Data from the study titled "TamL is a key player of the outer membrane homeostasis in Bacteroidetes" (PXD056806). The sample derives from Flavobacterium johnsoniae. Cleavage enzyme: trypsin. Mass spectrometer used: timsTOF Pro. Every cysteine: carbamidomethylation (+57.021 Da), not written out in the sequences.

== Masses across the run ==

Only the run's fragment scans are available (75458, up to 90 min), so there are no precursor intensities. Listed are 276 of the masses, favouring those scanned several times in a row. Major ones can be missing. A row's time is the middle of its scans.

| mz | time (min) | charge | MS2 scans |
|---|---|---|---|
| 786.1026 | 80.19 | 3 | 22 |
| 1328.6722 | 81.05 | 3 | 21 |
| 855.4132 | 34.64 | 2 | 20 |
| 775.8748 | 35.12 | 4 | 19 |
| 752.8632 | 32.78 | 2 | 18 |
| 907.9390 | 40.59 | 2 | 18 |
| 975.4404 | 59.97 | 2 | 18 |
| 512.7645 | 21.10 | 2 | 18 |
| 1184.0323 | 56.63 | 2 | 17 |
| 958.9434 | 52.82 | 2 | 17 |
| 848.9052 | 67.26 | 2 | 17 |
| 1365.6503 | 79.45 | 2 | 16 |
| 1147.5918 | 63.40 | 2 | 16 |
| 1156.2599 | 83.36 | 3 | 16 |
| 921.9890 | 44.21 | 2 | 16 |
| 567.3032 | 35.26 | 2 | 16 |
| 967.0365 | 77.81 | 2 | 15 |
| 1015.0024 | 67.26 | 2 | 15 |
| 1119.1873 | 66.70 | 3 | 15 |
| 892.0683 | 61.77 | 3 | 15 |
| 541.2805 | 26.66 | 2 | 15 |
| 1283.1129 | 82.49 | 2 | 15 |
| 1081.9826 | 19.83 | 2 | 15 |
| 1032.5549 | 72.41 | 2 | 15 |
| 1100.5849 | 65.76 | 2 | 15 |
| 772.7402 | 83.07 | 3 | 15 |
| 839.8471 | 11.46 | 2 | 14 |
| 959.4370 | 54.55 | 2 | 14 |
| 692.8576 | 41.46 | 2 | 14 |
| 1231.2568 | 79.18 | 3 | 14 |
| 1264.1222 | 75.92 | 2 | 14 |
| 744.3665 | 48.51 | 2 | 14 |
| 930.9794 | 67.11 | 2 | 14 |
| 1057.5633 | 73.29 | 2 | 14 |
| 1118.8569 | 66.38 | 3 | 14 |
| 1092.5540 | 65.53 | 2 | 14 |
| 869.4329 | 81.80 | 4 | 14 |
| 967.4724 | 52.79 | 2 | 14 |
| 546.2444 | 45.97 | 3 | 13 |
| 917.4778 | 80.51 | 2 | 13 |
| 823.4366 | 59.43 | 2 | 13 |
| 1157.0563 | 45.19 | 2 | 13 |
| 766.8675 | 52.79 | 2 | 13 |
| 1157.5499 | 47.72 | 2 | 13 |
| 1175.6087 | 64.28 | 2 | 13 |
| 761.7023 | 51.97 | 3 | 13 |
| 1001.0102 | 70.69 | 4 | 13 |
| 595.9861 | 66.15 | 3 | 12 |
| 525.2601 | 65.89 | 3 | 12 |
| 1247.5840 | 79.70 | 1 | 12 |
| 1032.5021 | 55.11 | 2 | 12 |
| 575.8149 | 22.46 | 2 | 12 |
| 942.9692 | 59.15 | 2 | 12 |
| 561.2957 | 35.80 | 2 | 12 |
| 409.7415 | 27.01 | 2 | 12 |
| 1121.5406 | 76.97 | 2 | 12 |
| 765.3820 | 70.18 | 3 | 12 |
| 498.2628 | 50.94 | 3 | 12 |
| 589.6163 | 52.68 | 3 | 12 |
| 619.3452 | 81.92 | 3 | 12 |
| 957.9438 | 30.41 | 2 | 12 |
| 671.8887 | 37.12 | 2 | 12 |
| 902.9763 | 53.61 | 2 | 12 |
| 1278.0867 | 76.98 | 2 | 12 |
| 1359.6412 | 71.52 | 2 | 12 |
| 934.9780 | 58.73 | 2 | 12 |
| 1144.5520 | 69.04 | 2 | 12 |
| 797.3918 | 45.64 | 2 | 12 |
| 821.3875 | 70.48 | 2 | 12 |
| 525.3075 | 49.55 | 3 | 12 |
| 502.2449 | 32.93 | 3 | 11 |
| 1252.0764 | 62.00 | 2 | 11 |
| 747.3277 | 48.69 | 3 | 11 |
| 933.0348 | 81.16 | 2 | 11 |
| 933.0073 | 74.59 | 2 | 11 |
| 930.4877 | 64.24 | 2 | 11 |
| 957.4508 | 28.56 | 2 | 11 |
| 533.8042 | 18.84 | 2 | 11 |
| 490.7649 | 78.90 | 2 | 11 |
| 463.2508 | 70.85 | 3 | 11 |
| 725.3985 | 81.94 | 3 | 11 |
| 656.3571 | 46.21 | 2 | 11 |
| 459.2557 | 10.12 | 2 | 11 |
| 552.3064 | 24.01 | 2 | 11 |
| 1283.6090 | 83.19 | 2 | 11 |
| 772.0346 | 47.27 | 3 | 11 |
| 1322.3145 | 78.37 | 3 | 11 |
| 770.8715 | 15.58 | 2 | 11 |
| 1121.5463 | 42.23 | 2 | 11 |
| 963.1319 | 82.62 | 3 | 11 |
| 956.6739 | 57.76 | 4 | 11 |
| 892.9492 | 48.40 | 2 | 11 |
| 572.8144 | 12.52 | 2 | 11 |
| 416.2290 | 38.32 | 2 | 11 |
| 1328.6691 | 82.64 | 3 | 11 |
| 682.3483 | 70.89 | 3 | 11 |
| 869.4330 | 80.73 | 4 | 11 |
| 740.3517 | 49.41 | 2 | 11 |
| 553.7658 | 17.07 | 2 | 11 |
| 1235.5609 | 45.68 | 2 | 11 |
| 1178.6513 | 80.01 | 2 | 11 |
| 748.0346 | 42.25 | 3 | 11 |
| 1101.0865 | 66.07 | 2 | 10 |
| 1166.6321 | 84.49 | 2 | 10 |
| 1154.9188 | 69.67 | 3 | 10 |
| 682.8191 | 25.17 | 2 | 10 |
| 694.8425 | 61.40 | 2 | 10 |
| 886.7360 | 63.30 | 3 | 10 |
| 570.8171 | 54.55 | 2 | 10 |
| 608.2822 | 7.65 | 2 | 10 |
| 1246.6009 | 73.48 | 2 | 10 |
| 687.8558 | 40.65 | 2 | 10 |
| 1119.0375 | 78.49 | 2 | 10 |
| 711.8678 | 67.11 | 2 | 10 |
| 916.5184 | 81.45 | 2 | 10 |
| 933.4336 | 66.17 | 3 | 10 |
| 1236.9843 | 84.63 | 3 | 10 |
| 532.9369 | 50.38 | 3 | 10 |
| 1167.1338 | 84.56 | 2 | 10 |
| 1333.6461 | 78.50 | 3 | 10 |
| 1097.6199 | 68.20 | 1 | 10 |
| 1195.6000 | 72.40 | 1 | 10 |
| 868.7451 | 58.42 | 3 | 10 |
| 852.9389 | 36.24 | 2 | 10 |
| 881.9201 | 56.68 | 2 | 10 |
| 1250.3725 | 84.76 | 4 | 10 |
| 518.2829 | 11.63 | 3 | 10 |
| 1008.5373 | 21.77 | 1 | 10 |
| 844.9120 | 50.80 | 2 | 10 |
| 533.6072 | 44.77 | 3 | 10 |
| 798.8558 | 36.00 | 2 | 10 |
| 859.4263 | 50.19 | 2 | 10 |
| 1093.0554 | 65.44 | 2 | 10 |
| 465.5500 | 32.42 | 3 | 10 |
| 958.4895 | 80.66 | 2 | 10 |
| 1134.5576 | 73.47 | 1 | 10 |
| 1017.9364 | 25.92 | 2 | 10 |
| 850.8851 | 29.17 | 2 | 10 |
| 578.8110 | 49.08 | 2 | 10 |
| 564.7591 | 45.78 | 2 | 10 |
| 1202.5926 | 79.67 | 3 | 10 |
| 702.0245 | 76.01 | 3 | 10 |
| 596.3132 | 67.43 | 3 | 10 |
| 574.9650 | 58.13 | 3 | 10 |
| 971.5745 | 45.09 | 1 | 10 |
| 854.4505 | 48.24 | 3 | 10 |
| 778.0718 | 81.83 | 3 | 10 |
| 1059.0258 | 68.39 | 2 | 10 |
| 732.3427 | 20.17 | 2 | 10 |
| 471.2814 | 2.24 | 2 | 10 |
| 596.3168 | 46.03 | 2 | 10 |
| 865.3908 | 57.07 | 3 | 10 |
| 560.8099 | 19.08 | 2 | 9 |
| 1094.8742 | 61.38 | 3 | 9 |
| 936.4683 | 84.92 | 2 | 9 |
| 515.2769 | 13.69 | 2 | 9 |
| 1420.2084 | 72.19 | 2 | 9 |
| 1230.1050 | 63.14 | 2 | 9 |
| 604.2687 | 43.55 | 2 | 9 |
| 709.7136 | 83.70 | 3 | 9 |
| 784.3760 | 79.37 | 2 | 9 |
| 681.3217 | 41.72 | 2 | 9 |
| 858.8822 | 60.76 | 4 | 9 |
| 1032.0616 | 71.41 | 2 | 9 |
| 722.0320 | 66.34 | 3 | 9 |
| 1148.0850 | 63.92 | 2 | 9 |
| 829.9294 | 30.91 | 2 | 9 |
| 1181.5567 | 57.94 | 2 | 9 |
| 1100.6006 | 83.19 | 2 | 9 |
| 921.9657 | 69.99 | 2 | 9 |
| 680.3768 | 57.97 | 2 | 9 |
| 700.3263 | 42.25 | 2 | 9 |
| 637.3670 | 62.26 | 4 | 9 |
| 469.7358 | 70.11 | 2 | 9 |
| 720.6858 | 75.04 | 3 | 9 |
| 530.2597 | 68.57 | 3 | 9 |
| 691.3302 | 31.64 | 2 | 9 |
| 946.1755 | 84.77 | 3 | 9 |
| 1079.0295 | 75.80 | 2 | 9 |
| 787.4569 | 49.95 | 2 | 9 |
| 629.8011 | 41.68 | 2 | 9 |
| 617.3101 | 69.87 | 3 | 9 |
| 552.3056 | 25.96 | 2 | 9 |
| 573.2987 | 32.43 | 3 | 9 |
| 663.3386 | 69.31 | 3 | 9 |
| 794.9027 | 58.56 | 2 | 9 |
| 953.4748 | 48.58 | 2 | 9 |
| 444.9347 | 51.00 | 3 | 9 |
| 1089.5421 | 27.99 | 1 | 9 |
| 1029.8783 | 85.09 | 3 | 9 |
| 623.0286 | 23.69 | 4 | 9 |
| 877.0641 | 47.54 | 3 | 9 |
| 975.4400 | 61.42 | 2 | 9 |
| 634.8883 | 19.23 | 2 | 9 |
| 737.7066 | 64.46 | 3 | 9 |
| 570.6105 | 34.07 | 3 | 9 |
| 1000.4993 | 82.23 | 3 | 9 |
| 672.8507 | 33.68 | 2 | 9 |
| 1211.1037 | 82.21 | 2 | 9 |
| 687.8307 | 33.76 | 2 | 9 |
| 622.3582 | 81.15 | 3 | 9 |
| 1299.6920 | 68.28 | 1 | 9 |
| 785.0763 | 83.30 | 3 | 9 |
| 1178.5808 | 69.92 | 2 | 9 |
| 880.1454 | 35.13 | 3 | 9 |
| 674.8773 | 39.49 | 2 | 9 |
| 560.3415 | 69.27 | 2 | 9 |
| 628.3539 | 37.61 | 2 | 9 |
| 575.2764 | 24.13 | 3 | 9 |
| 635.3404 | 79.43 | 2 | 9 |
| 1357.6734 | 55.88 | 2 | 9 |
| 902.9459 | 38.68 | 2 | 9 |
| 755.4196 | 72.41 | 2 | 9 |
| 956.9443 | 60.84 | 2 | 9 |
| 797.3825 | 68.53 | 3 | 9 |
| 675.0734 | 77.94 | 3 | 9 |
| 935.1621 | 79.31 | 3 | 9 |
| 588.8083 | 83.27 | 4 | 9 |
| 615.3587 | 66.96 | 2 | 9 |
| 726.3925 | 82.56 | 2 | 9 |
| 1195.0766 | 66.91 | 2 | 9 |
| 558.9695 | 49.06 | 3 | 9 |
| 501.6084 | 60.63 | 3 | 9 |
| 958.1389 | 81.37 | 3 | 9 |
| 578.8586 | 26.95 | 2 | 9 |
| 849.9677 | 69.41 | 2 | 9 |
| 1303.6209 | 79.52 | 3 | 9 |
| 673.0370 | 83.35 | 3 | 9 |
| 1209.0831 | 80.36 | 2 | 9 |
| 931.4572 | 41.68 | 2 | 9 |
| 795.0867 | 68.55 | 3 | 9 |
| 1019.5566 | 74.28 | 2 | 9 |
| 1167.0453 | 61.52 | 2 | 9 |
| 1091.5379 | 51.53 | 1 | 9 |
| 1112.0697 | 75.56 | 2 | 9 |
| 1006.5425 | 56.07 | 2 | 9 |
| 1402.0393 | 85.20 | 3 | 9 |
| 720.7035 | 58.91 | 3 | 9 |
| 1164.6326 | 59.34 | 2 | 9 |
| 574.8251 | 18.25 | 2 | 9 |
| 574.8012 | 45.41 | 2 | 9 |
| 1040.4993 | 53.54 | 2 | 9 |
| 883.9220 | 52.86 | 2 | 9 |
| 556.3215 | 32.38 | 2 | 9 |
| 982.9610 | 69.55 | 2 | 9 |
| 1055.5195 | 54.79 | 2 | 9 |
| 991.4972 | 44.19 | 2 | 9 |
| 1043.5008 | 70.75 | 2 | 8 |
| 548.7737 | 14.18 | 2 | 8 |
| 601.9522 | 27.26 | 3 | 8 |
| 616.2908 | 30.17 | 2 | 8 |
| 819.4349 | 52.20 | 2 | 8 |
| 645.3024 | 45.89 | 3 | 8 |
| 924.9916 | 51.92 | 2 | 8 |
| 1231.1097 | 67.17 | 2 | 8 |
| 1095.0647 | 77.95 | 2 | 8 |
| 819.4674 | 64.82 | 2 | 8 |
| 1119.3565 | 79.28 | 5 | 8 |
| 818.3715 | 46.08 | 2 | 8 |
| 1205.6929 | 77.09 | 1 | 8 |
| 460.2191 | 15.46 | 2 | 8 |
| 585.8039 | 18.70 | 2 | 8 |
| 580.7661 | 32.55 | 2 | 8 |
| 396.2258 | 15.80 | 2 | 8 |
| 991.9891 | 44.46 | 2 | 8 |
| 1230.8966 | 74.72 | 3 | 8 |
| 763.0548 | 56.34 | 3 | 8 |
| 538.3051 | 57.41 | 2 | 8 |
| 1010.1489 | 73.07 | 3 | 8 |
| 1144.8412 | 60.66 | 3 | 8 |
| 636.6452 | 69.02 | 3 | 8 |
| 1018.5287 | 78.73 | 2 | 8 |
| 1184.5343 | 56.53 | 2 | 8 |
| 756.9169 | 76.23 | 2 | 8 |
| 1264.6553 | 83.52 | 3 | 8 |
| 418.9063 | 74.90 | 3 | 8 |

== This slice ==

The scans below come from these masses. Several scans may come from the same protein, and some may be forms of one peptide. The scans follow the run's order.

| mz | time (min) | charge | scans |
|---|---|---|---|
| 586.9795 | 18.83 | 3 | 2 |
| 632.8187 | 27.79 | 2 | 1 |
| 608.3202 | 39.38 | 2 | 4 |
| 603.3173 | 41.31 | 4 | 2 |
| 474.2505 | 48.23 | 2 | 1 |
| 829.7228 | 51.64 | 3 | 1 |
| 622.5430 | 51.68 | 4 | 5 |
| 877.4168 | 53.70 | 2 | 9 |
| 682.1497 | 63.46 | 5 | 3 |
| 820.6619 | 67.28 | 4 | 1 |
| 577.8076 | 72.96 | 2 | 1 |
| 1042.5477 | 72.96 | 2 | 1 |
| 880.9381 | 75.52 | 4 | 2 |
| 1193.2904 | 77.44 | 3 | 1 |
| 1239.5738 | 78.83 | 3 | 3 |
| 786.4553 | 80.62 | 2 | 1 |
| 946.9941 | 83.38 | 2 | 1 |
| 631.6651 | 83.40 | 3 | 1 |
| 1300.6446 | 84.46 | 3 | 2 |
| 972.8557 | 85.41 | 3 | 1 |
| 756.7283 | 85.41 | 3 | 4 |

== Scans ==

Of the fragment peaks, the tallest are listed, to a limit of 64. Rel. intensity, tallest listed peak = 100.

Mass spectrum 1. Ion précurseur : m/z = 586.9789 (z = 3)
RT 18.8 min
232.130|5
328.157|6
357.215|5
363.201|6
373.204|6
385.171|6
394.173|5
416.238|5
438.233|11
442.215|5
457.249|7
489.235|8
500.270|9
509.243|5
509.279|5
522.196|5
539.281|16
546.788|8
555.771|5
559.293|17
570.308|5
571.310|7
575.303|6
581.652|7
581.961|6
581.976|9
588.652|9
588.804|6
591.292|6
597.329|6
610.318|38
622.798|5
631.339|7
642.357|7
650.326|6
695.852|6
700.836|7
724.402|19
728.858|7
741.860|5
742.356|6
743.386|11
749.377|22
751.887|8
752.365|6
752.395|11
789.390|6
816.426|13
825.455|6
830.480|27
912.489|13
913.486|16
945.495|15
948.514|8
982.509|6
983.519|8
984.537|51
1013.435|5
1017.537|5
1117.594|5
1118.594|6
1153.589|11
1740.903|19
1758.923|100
Matched peaks: y7 = 830.480 | y8 = 945.495 | y10 = 1117.594 | y10++ = 559.293 | b4 = 500.270 | b5 = 571.310 | b6 = 642.357 | b7 = 743.386 | b13++ = 700.836 | b7-H2O++ = 363.201 | b14-NH3++ = 741.860 | p = 1758.923 | b14-NH3++ 13C = 742.356 | y10 13C = 1118.594
Peptide: KEIEAATADDKNNVLK - 0.90

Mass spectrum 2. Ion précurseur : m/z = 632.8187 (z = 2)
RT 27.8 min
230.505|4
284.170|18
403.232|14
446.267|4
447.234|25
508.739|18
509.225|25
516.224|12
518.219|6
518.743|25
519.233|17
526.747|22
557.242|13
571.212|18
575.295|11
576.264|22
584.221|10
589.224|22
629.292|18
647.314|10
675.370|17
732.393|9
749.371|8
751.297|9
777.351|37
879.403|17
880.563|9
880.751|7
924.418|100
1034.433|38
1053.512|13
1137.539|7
Matched peaks: y2 = 284.170 | y3 = 447.234 | y4 = 575.295 | y6 = 777.351 | y7 = 924.418 | y8++ = 526.747
Peptide: LVQFSDQYHK - 0.99

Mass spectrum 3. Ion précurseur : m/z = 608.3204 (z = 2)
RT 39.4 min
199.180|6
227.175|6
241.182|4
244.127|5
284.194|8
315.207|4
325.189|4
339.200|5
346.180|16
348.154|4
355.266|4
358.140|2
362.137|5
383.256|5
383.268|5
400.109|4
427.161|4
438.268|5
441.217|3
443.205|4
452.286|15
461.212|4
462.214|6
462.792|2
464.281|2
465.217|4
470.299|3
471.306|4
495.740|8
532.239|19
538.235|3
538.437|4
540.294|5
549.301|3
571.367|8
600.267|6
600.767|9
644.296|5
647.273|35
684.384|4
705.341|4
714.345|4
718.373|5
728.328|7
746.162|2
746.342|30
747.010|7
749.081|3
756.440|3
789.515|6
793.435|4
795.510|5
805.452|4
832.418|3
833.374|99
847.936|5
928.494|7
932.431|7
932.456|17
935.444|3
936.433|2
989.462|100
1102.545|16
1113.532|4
Matched peaks: y3 = 346.180 | y4 = 461.212 | y5 = 532.239 | y6 = 647.273 | y7 = 746.342 | y8 = 833.374 | y9 = 932.431 | y10 = 989.462 | y11 = 1102.545 | b2 = 227.175 | b3 = 284.194 | b4 = 383.268 | b5 = 470.299 | b7 = 684.384 | y7-H2O = 728.328 | b5-H2O = 452.286 | a2 = 199.180 | GVS internal = 244.127
Peptide: IIGVSVDAN[+0.9840]GNR - 0.98

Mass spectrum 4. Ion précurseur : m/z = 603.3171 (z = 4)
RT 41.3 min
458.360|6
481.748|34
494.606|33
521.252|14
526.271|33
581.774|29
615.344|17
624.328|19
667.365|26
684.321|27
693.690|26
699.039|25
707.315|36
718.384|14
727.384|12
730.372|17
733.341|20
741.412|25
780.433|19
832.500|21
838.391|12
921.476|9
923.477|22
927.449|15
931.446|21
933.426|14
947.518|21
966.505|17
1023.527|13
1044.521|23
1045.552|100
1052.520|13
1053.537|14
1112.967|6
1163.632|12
Matched peaks: y4 = 521.252 | y6 = 707.315 | y9 = 1045.552 | y11++ = 615.344 | b8 = 931.446 | b9 = 1044.521
Peptide: TTIENEKDLHAIPIKGENMTR - 0.90

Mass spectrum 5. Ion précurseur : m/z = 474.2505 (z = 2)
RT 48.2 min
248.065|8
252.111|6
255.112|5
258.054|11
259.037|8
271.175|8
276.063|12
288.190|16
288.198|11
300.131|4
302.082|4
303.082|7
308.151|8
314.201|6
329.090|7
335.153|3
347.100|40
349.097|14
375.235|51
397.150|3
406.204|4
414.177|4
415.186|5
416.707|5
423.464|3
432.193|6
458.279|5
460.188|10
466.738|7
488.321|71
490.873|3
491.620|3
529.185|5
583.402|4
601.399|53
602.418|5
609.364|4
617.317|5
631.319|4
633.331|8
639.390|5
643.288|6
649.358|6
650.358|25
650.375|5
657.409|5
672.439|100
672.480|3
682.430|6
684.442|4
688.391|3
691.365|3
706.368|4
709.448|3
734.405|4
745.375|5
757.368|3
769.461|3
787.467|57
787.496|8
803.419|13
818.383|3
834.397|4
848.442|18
Matched peaks: y2 = 288.198 | y3 = 375.235 | y4 = 488.321 | y5 = 601.399 | y6 = 672.439 | y7 = 787.467 | b2 = 276.063 | b3 = 347.100 | b4 = 460.188 | y2-NH3 = 271.175 | y5-H2O = 583.402 | y7-H2O = 769.461 | b2-H2O = 258.054 | b3-H2O = 329.090 | a4 = 432.193
Peptide: CDALISIR - 0.99

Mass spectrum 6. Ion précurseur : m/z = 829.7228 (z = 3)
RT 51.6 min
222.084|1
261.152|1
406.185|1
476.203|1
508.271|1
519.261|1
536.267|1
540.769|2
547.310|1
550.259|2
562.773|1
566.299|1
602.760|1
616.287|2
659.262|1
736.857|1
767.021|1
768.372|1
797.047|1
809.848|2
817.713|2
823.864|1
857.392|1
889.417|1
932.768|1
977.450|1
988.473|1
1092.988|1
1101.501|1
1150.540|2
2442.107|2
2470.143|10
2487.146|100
Matched peaks: y4 = 547.310 | y9++ = 562.773 | y14++ = 857.392 | b5 = 536.267 | b8 = 889.417 | b9 = 988.473 | b11-H2O++ = 616.287 | p = 2487.146
Peptide: TSSFLTHDVFNNHHSESQLMR - 0.90

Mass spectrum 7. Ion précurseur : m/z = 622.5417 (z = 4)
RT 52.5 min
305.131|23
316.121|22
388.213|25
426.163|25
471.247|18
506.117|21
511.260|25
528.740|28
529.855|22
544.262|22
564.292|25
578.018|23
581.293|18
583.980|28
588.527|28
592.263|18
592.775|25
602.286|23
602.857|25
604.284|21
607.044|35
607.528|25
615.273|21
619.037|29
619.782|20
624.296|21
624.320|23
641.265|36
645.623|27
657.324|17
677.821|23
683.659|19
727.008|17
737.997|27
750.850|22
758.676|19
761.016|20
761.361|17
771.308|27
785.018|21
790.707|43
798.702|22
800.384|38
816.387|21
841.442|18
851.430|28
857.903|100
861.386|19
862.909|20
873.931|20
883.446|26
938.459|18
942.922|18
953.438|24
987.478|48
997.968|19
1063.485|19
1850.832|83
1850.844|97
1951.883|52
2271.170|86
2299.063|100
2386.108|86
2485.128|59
Matched peaks: y8 = 987.478 | y10++ = 619.782 | y15 = 1850.832 | y16 = 1951.883 | y19 = 2299.063 | y20 = 2386.108 | b13++ = 750.850 | b15++ = 862.909
Peptide: TSSFLTHDVFNNHHSESQLMR - 0.90

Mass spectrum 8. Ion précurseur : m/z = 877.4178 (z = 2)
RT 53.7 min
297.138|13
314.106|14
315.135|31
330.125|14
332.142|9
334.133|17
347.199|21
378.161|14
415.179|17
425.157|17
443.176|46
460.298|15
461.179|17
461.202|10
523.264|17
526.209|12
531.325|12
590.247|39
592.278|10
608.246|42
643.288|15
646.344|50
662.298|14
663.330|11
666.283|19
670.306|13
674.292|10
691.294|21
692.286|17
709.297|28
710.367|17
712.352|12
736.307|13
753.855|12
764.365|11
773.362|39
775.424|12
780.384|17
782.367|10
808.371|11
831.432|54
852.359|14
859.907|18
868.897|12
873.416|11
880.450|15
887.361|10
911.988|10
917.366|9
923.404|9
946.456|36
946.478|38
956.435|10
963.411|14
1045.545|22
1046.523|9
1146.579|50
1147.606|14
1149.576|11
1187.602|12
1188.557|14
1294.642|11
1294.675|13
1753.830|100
Matched peaks: none made
Peptide: no reliable match

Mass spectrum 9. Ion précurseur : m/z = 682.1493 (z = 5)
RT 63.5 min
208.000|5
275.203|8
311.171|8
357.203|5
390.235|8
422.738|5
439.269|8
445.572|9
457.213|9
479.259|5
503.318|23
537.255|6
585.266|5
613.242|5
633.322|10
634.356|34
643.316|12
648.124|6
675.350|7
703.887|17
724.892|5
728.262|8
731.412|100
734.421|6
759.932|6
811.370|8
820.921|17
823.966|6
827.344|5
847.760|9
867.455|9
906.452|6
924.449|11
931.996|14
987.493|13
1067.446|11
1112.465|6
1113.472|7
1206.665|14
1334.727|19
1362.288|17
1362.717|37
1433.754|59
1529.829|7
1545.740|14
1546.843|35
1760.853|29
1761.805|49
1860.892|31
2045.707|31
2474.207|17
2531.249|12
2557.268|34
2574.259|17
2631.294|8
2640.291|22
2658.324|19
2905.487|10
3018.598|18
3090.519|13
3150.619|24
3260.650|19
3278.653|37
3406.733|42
Matched peaks: y2 = 275.203 | y3 = 390.235 | y4 = 503.318 | y5 = 634.356 | y6 = 731.412 | y13 = 1545.740 | y15 = 1761.805 | y16 = 1860.892 | y17++ = 987.493 | y26 = 2905.487 | y27 = 3018.598 | y29 = 3278.653 | b8 = 811.370 | b9 = 924.449 | b13 = 1362.717 | b14 = 1433.754 | b15 = 1546.843 | b23 = 2474.207 | b30 = 3260.650 | y6-H2O++ = 357.203 | b9-H2O = 906.452 | b15-NH3 = 1529.829 | b24-H2O = 2557.268 | b25-H2O = 2658.324 | a13 = 1334.727 | PNV internal = 311.171 | KPNV internal = 439.269 | PMID internal = 457.213
Peptide: GAEMIAHTIKPNVAIVTDVCHDTTTPMIDKK - 0.99

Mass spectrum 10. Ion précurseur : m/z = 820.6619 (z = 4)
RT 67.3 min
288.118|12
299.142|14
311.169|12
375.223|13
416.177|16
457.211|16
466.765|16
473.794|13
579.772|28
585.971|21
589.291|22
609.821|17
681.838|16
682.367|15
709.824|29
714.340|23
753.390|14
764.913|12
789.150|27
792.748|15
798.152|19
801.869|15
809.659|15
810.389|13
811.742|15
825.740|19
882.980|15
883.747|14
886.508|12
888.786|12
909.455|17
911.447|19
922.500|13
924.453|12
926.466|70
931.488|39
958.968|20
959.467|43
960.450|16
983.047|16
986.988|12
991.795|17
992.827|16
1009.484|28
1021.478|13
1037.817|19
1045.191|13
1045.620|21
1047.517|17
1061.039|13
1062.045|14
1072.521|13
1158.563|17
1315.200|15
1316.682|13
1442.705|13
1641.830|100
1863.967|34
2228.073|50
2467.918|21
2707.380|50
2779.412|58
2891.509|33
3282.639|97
Matched peaks: none made
Peptide: no peptide assigned

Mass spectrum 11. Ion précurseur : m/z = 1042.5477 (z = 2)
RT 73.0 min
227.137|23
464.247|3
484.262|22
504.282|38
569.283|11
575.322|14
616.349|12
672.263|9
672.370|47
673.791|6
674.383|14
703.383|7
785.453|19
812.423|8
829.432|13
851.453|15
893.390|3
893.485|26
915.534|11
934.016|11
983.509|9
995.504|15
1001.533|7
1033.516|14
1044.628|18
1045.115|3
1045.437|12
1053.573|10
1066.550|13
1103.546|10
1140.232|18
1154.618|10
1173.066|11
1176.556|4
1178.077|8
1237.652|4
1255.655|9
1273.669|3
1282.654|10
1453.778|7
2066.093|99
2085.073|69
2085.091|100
Matched peaks: none made
Peptide: unidentified

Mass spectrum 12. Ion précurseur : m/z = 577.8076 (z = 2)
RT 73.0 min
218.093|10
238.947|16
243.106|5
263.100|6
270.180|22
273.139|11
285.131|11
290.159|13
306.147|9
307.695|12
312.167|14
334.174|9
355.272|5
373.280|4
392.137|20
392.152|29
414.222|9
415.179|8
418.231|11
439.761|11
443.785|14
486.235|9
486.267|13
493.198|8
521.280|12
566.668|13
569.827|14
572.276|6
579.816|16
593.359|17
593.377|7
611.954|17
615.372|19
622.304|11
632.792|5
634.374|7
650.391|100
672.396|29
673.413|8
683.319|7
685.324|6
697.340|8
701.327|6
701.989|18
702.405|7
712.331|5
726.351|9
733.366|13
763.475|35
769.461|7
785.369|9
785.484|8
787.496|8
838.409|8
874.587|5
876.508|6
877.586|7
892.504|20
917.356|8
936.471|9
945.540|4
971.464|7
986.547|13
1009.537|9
Matched peaks: y5 = 593.359 | y6 = 650.391 | y7 = 763.475 | y8 = 892.504 | b2 = 263.100 | b3 = 392.152 | SVF internal = 334.174 | DEIG internal = 415.179
Peptide: FDEIGLSVFK - 0.90

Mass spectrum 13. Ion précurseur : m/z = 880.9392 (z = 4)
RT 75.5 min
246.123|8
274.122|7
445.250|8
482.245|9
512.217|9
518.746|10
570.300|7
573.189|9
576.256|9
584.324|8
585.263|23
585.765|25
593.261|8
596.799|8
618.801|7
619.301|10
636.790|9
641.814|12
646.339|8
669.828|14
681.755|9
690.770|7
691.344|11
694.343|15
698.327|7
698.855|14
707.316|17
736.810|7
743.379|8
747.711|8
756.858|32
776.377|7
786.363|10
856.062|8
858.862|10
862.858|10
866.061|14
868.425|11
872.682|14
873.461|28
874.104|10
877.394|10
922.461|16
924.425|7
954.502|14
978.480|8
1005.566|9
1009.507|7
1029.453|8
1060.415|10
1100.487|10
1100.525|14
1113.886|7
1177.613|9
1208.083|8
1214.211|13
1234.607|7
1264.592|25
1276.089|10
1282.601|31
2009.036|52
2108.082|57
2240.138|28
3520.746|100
Matched peaks: y17++ = 954.502 | y18 = 2009.036 | y19 = 2108.082 | b6 = 694.343 | b8 = 922.461 | b9 = 1009.507 | b10++ = 585.263 | b11 = 1282.601 | b11++ = 641.814 | b12++ = 707.316 | b13++ = 756.858 | b10-H2O++ = 576.256 | b11-H2O = 1264.592 | b12-H2O++ = 698.327 | b10++ 13C = 585.765
Peptide: AIEHKDDLSCLMVTYPSTHGVFESSIIEITK - 0.90

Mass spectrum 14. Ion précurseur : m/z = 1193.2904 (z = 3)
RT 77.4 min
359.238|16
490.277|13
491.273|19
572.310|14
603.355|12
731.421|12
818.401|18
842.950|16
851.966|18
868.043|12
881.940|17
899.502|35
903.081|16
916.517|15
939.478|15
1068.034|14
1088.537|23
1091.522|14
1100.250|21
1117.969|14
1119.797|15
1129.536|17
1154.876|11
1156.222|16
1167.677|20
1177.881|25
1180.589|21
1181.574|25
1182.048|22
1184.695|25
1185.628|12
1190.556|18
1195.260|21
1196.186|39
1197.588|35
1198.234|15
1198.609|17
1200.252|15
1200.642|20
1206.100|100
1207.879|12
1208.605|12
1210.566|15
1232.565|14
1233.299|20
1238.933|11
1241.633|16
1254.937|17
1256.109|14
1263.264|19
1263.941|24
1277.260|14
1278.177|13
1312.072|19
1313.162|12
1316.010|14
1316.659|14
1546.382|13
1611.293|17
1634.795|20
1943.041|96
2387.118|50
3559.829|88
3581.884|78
Matched peaks: y3 = 359.238 | y4 = 490.277 | y5 = 603.355 | y7 = 731.421 | y11 = 1208.605 | y16 = 1634.795 | y17++ = 881.940 | y21++ = 1068.034 | y25++ = 1256.109 | b10 = 1167.677 | b18 = 1943.041 | b16-NH3++ = 842.950 | b17-NH3++ = 899.502
Peptide: KLEQQLNVITGFAGTTLQPNSGAQGEYAGLMAIR selected as M+1 - 0.60 / KLEEQLNVITGFAGTTLQPNSGAQGEYAGLMAIR - 0.30

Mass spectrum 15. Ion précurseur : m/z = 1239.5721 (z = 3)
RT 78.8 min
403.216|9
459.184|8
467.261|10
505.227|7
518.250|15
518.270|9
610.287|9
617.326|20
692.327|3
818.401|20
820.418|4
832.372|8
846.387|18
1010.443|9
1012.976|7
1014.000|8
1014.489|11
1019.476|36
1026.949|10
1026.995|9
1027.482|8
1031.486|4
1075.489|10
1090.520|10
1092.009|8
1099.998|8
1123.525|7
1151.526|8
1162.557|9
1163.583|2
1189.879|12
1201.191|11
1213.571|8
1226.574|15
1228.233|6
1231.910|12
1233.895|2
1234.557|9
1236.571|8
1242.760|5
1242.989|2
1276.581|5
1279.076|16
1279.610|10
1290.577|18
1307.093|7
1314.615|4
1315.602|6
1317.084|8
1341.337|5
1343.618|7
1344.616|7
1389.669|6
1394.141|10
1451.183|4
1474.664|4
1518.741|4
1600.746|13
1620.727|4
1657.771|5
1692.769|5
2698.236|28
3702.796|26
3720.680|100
Matched peaks: y4 = 518.250 | y5 = 617.326 | y7 = 818.401 | y9 = 1019.476 | y10 = 1090.520 | y12 = 1276.581 | y13 = 1389.669 | y24++ = 1343.618 | b9 = 1031.486 | b14 = 1620.727 | b15++ = 846.387 | b19++ = 1099.998 | b24 = 2698.236 | b30++ = 1657.771 | b4-NH3 = 467.261 | p-NH3+++ = 1233.895 | FELD internal = 505.227
Peptide: KINQPGYDDPTEDFAFNVFELDAASNNSVDDIR - 0.90

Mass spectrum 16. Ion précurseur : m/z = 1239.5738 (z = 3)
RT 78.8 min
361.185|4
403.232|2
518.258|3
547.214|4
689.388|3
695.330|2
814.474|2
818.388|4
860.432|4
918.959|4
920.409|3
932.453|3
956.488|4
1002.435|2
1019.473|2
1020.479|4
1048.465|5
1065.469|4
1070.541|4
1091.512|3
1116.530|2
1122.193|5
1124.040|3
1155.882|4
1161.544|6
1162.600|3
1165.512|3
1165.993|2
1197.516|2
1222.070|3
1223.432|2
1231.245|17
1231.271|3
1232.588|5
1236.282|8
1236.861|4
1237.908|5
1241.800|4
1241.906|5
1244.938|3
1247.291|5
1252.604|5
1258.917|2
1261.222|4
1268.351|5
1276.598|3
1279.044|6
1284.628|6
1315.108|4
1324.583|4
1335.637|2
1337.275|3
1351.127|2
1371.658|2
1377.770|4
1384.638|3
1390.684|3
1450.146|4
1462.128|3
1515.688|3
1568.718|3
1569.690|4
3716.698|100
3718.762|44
The same precursor as scan 15 and at about the same time. Recurring here: scan 15's y4, y7, y9 and y12.
Matched peaks: y3 = 403.232 | y4 = 518.258 | y7 = 818.388 | y8 = 932.453 | y9 = 1019.473 | y11 = 1161.544 | y12 = 1276.598 | y13++ = 695.330 | y28++ = 1568.718 | b26++ = 1450.146 | y9-NH3 = 1002.435 | y13-H2O = 1371.658 | b19-NH3++ = 1091.512 | b25-NH3++ = 1384.638 | p = 3716.698
Peptide: KINQPGYDDPTEDFAFNVFELDAASNNSVDDIR - 0.90

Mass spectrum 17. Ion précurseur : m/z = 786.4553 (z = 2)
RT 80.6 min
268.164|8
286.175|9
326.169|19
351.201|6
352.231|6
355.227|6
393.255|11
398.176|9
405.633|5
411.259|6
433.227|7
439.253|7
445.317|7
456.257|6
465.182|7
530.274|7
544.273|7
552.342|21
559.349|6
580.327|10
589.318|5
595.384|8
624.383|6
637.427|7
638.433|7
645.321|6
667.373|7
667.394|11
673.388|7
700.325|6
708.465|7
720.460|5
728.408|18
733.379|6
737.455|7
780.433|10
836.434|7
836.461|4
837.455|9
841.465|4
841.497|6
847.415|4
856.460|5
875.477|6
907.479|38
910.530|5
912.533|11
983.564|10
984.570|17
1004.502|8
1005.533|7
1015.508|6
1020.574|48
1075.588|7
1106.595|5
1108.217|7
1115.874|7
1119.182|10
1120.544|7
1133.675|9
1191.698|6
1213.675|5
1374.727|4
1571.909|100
Matched peaks: y5 = 559.349 | y6 = 673.388 | y7 = 836.461 | y8 = 907.479 | y9 = 1020.574 | y10 = 1133.675 | b3 = 326.169 | b4 = 439.253 | b5 = 552.342 | a4 = 411.259 | p = 1571.909
Peptide: IPDLLIAYNDILAK - 0.99
Likely co-fragmented peptide: RLDFPVLAAPAVTFGDITEVPK (3+), giving b6 = 728.408 | b7 = 841.497 | b8 = 912.533 | b9 = 983.564 | y9 = 1005.533

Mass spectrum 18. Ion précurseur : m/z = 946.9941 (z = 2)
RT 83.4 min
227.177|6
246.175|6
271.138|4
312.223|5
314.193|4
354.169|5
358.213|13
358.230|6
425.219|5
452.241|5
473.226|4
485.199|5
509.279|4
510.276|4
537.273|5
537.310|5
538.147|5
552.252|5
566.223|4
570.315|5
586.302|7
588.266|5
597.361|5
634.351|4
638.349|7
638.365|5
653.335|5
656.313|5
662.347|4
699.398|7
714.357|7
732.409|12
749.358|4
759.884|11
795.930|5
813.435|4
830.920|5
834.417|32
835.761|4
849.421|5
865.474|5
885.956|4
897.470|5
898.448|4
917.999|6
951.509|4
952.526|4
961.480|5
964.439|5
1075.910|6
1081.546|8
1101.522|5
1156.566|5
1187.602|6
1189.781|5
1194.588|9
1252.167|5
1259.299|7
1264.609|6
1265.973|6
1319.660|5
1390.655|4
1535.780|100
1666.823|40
Matched peaks: y4 = 537.310 | y5 = 638.349 | y8 = 951.509 | y10 = 1194.588 | y13 = 1535.780 | y14 = 1666.823 | b2 = 227.177 | b3 = 358.213 | b5 = 586.302 | b6 = 699.398 | b7 = 813.435 | y13-NH3++ = 759.884 | LMPM internal = 473.226
Peptide: ILMPMLNEAIETLYNK - 0.99

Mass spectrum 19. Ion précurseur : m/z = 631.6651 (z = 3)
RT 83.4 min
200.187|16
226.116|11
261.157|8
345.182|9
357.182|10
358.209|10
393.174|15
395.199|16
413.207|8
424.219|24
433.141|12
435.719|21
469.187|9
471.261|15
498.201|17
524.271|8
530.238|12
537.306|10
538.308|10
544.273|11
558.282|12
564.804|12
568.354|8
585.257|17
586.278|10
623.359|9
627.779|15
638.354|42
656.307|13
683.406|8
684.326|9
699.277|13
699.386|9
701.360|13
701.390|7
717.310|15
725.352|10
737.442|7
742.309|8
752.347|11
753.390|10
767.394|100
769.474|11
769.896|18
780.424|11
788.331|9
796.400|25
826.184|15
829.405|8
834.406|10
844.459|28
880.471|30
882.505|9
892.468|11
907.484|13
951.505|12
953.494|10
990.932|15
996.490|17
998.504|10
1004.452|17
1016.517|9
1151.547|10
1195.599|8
Same neutral mass as scan 18, at another charge and at about the same time. The peaks in common include that scan's b3, b6, y4, y5 and y8.
Matched peaks: y2 = 261.157 | y3 = 424.219 | y4 = 537.306 | y5 = 638.354 | y6 = 767.394 | y7 = 880.471 | y8 = 951.505 | b3 = 358.209 | b6 = 699.386 | b7-NH3 = 796.400 | b9-NH3 = 996.490 | PMLNEA internal = 656.307
Peptide: ILMPMLNEAIETLYNK - 0.99

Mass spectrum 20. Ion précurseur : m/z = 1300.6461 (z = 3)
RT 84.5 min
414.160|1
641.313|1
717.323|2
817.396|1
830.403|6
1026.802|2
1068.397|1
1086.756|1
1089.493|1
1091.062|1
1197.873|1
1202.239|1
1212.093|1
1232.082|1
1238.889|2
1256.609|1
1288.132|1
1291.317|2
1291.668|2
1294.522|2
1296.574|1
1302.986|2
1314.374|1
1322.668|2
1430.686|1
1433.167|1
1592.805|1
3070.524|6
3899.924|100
Matched peaks: y25++ = 1430.686 | y27 = 3070.524 | b7 = 717.323 | b8 = 830.403 | p = 3899.924
Peptide: LNAASEMLPLSMPNWNSIHPFAPVEQAEGYITMLK - 0.60

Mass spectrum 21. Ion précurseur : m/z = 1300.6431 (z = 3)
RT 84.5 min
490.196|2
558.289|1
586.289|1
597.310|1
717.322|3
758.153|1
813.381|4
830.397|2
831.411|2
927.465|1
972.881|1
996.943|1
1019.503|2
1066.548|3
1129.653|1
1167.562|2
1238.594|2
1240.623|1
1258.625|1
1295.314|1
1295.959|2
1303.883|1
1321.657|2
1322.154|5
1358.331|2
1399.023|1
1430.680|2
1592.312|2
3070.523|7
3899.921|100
Matched peaks: y23++ = 1321.657 | y25++ = 1430.680 | y27 = 3070.523 | y28++ = 1592.312 | b6 = 586.289 | b7 = 717.322 | b8 = 830.397 | b9 = 927.465 | b12 = 1258.625 | b8-NH3 = 813.381 | b12-H2O = 1240.623 | b21-NH3++ = 1167.562 | a6 = 558.289 | p = 3899.921 | y23++ 13C = 1322.154
Peptide: LNAASEMLPLSMPNWNSIHPFAPVEQAEGYITMLK - 0.60

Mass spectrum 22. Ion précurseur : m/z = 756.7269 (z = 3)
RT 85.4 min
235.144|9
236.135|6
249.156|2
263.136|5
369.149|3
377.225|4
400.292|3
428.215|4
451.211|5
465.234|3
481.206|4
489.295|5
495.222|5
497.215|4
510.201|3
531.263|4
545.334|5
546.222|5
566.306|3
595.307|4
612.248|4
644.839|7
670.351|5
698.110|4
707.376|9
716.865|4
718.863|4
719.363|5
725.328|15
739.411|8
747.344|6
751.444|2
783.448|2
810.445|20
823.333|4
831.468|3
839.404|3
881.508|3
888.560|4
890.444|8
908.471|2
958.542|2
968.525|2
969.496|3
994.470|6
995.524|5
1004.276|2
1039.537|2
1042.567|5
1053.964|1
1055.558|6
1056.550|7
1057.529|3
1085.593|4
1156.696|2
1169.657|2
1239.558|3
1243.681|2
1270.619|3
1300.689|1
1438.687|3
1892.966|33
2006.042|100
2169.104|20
Matched peaks: y6 = 739.411 | y7 = 810.445 | y9 = 968.525 | y10 = 1055.558 | y13++ = 718.863 | y16++ = 890.444 | y17 = 1892.966 | y18 = 2006.042 | y19 = 2169.104 | b2 = 263.136 | b8 = 969.496 | a2 = 235.144 | DEVH internal = 481.206 | EVHM internal = 497.215 | y13++ 13C = 719.363
Peptide: VYIIDEVHMLSSAAFNAFLK - 0.99

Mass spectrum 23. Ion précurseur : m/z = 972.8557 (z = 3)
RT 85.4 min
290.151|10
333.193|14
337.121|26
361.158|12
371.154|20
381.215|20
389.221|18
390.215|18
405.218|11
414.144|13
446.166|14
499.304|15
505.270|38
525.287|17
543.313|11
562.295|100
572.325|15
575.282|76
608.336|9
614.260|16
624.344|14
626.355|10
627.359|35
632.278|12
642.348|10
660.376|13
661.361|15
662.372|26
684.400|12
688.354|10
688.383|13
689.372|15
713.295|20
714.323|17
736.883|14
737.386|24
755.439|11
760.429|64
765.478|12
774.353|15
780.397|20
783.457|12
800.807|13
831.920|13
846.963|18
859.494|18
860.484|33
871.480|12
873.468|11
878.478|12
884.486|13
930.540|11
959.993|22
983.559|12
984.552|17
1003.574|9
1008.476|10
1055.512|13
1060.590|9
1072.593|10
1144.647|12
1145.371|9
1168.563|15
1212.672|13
Matched peaks: y4 = 505.270 | y5 = 562.295 | y6 = 661.361 | y7 = 760.429 | y8 = 859.494 | y9 = 930.540 | y15++ = 736.883 | y16++ = 780.397 | b4 = 389.221 | b6 = 575.282 | b7 = 688.354 | b11 = 1072.593 | y10-NH3 = 984.552 | b10-H2O = 983.559 | AFA internal = 290.151 | SPGE internal = 371.154 | y15++ 13C = 737.386
Peptide: VAFAADILSLAALTSPGEMGAAVVVGTTQR - 0.90

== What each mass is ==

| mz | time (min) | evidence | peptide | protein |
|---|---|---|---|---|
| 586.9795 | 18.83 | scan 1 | KEIEAATADDKNNVLK | gcvP |
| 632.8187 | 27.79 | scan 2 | LVQFSDQYHK | Uncharacterized protein (A0A1M5J2P9) |
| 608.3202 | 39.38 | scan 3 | IIGVSVDAN[+0.9840]GNR | gcvP |
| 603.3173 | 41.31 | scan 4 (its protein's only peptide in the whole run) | TTIENEKDLHAIPIKGENMTR | LysR family transcriptional regulator, cyn operon transcriptional activator (A0A1M7ED49) (rests on one peptide) |
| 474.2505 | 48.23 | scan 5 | CDALISIR | gcvP |
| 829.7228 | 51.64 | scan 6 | TSSFLTHDVFNNHHSESQLMR | gcvP |
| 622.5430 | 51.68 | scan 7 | TSSFLTHDVFNNHHSESQLMR | gcvP |
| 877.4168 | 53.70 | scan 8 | unknown | - |
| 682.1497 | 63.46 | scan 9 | GAEMIAHTIKPNVAIVTDVCHDTTTPMIDKK | Putative aminopeptidase FrvX (A0A1M5VX48) |
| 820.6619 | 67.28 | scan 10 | unknown | - |
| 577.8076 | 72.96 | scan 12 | FDEIGLSVFK | AsmA family protein (A5FF12) |
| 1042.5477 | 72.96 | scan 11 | unknown | - |
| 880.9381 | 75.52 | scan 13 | AIEHKDDLSCLMVTYPSTHGVFESSIIEITK | gcvP |
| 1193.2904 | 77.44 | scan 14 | KLEQQLNVITGFAGTTLQPNSGAQGEYAGLMAIR selected as M+1 (uncertain) | gcvP, if the peptide is right |
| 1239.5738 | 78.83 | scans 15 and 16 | KINQPGYDDPTEDFAFNVFELDAASNNSVDDIR | dnaX |
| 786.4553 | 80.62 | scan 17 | IPDLLIAYNDILAK | dnaX |
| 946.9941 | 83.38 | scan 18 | ILMPMLNEAIETLYNK | 3-hydroxybutyryl-CoA dehydrogenase (A0A1M5MD39) |
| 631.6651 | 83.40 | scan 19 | ILMPMLNEAIETLYNK | 3-hydroxybutyryl-CoA dehydrogenase (A0A1M5MD39) |
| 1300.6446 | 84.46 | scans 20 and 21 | LNAASEMLPLSMPNWNSIHPFAPVEQAEGYITMLK (uncertain) | gcvP, if the peptide is right |
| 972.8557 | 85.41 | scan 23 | VAFAADILSLAALTSPGEMGAAVVVGTTQR | gcvP |
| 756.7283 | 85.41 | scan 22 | VYIIDEVHMLSSAAFNAFLK | dnaX |

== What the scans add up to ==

- Scans 1, 3, 5, 6, 7, 13 and 23: 6 peptides of Glycine dehydrogenase (decarboxylating) (gcvP, A5FMT0). These scans cover residues 239-268, 297-308, 462-482, 631-661 and 862-885 of its 949 residues. Scans 14, 20 and 21 may belong here too.
- Scans 15, 16, 17 and 22: 3 peptides of DNA polymerase III subunit gamma/tau (dnaX, A0A1M5UIV5). These scans cover residues 62-94, 111-130 and 250-263 of its 361 residues.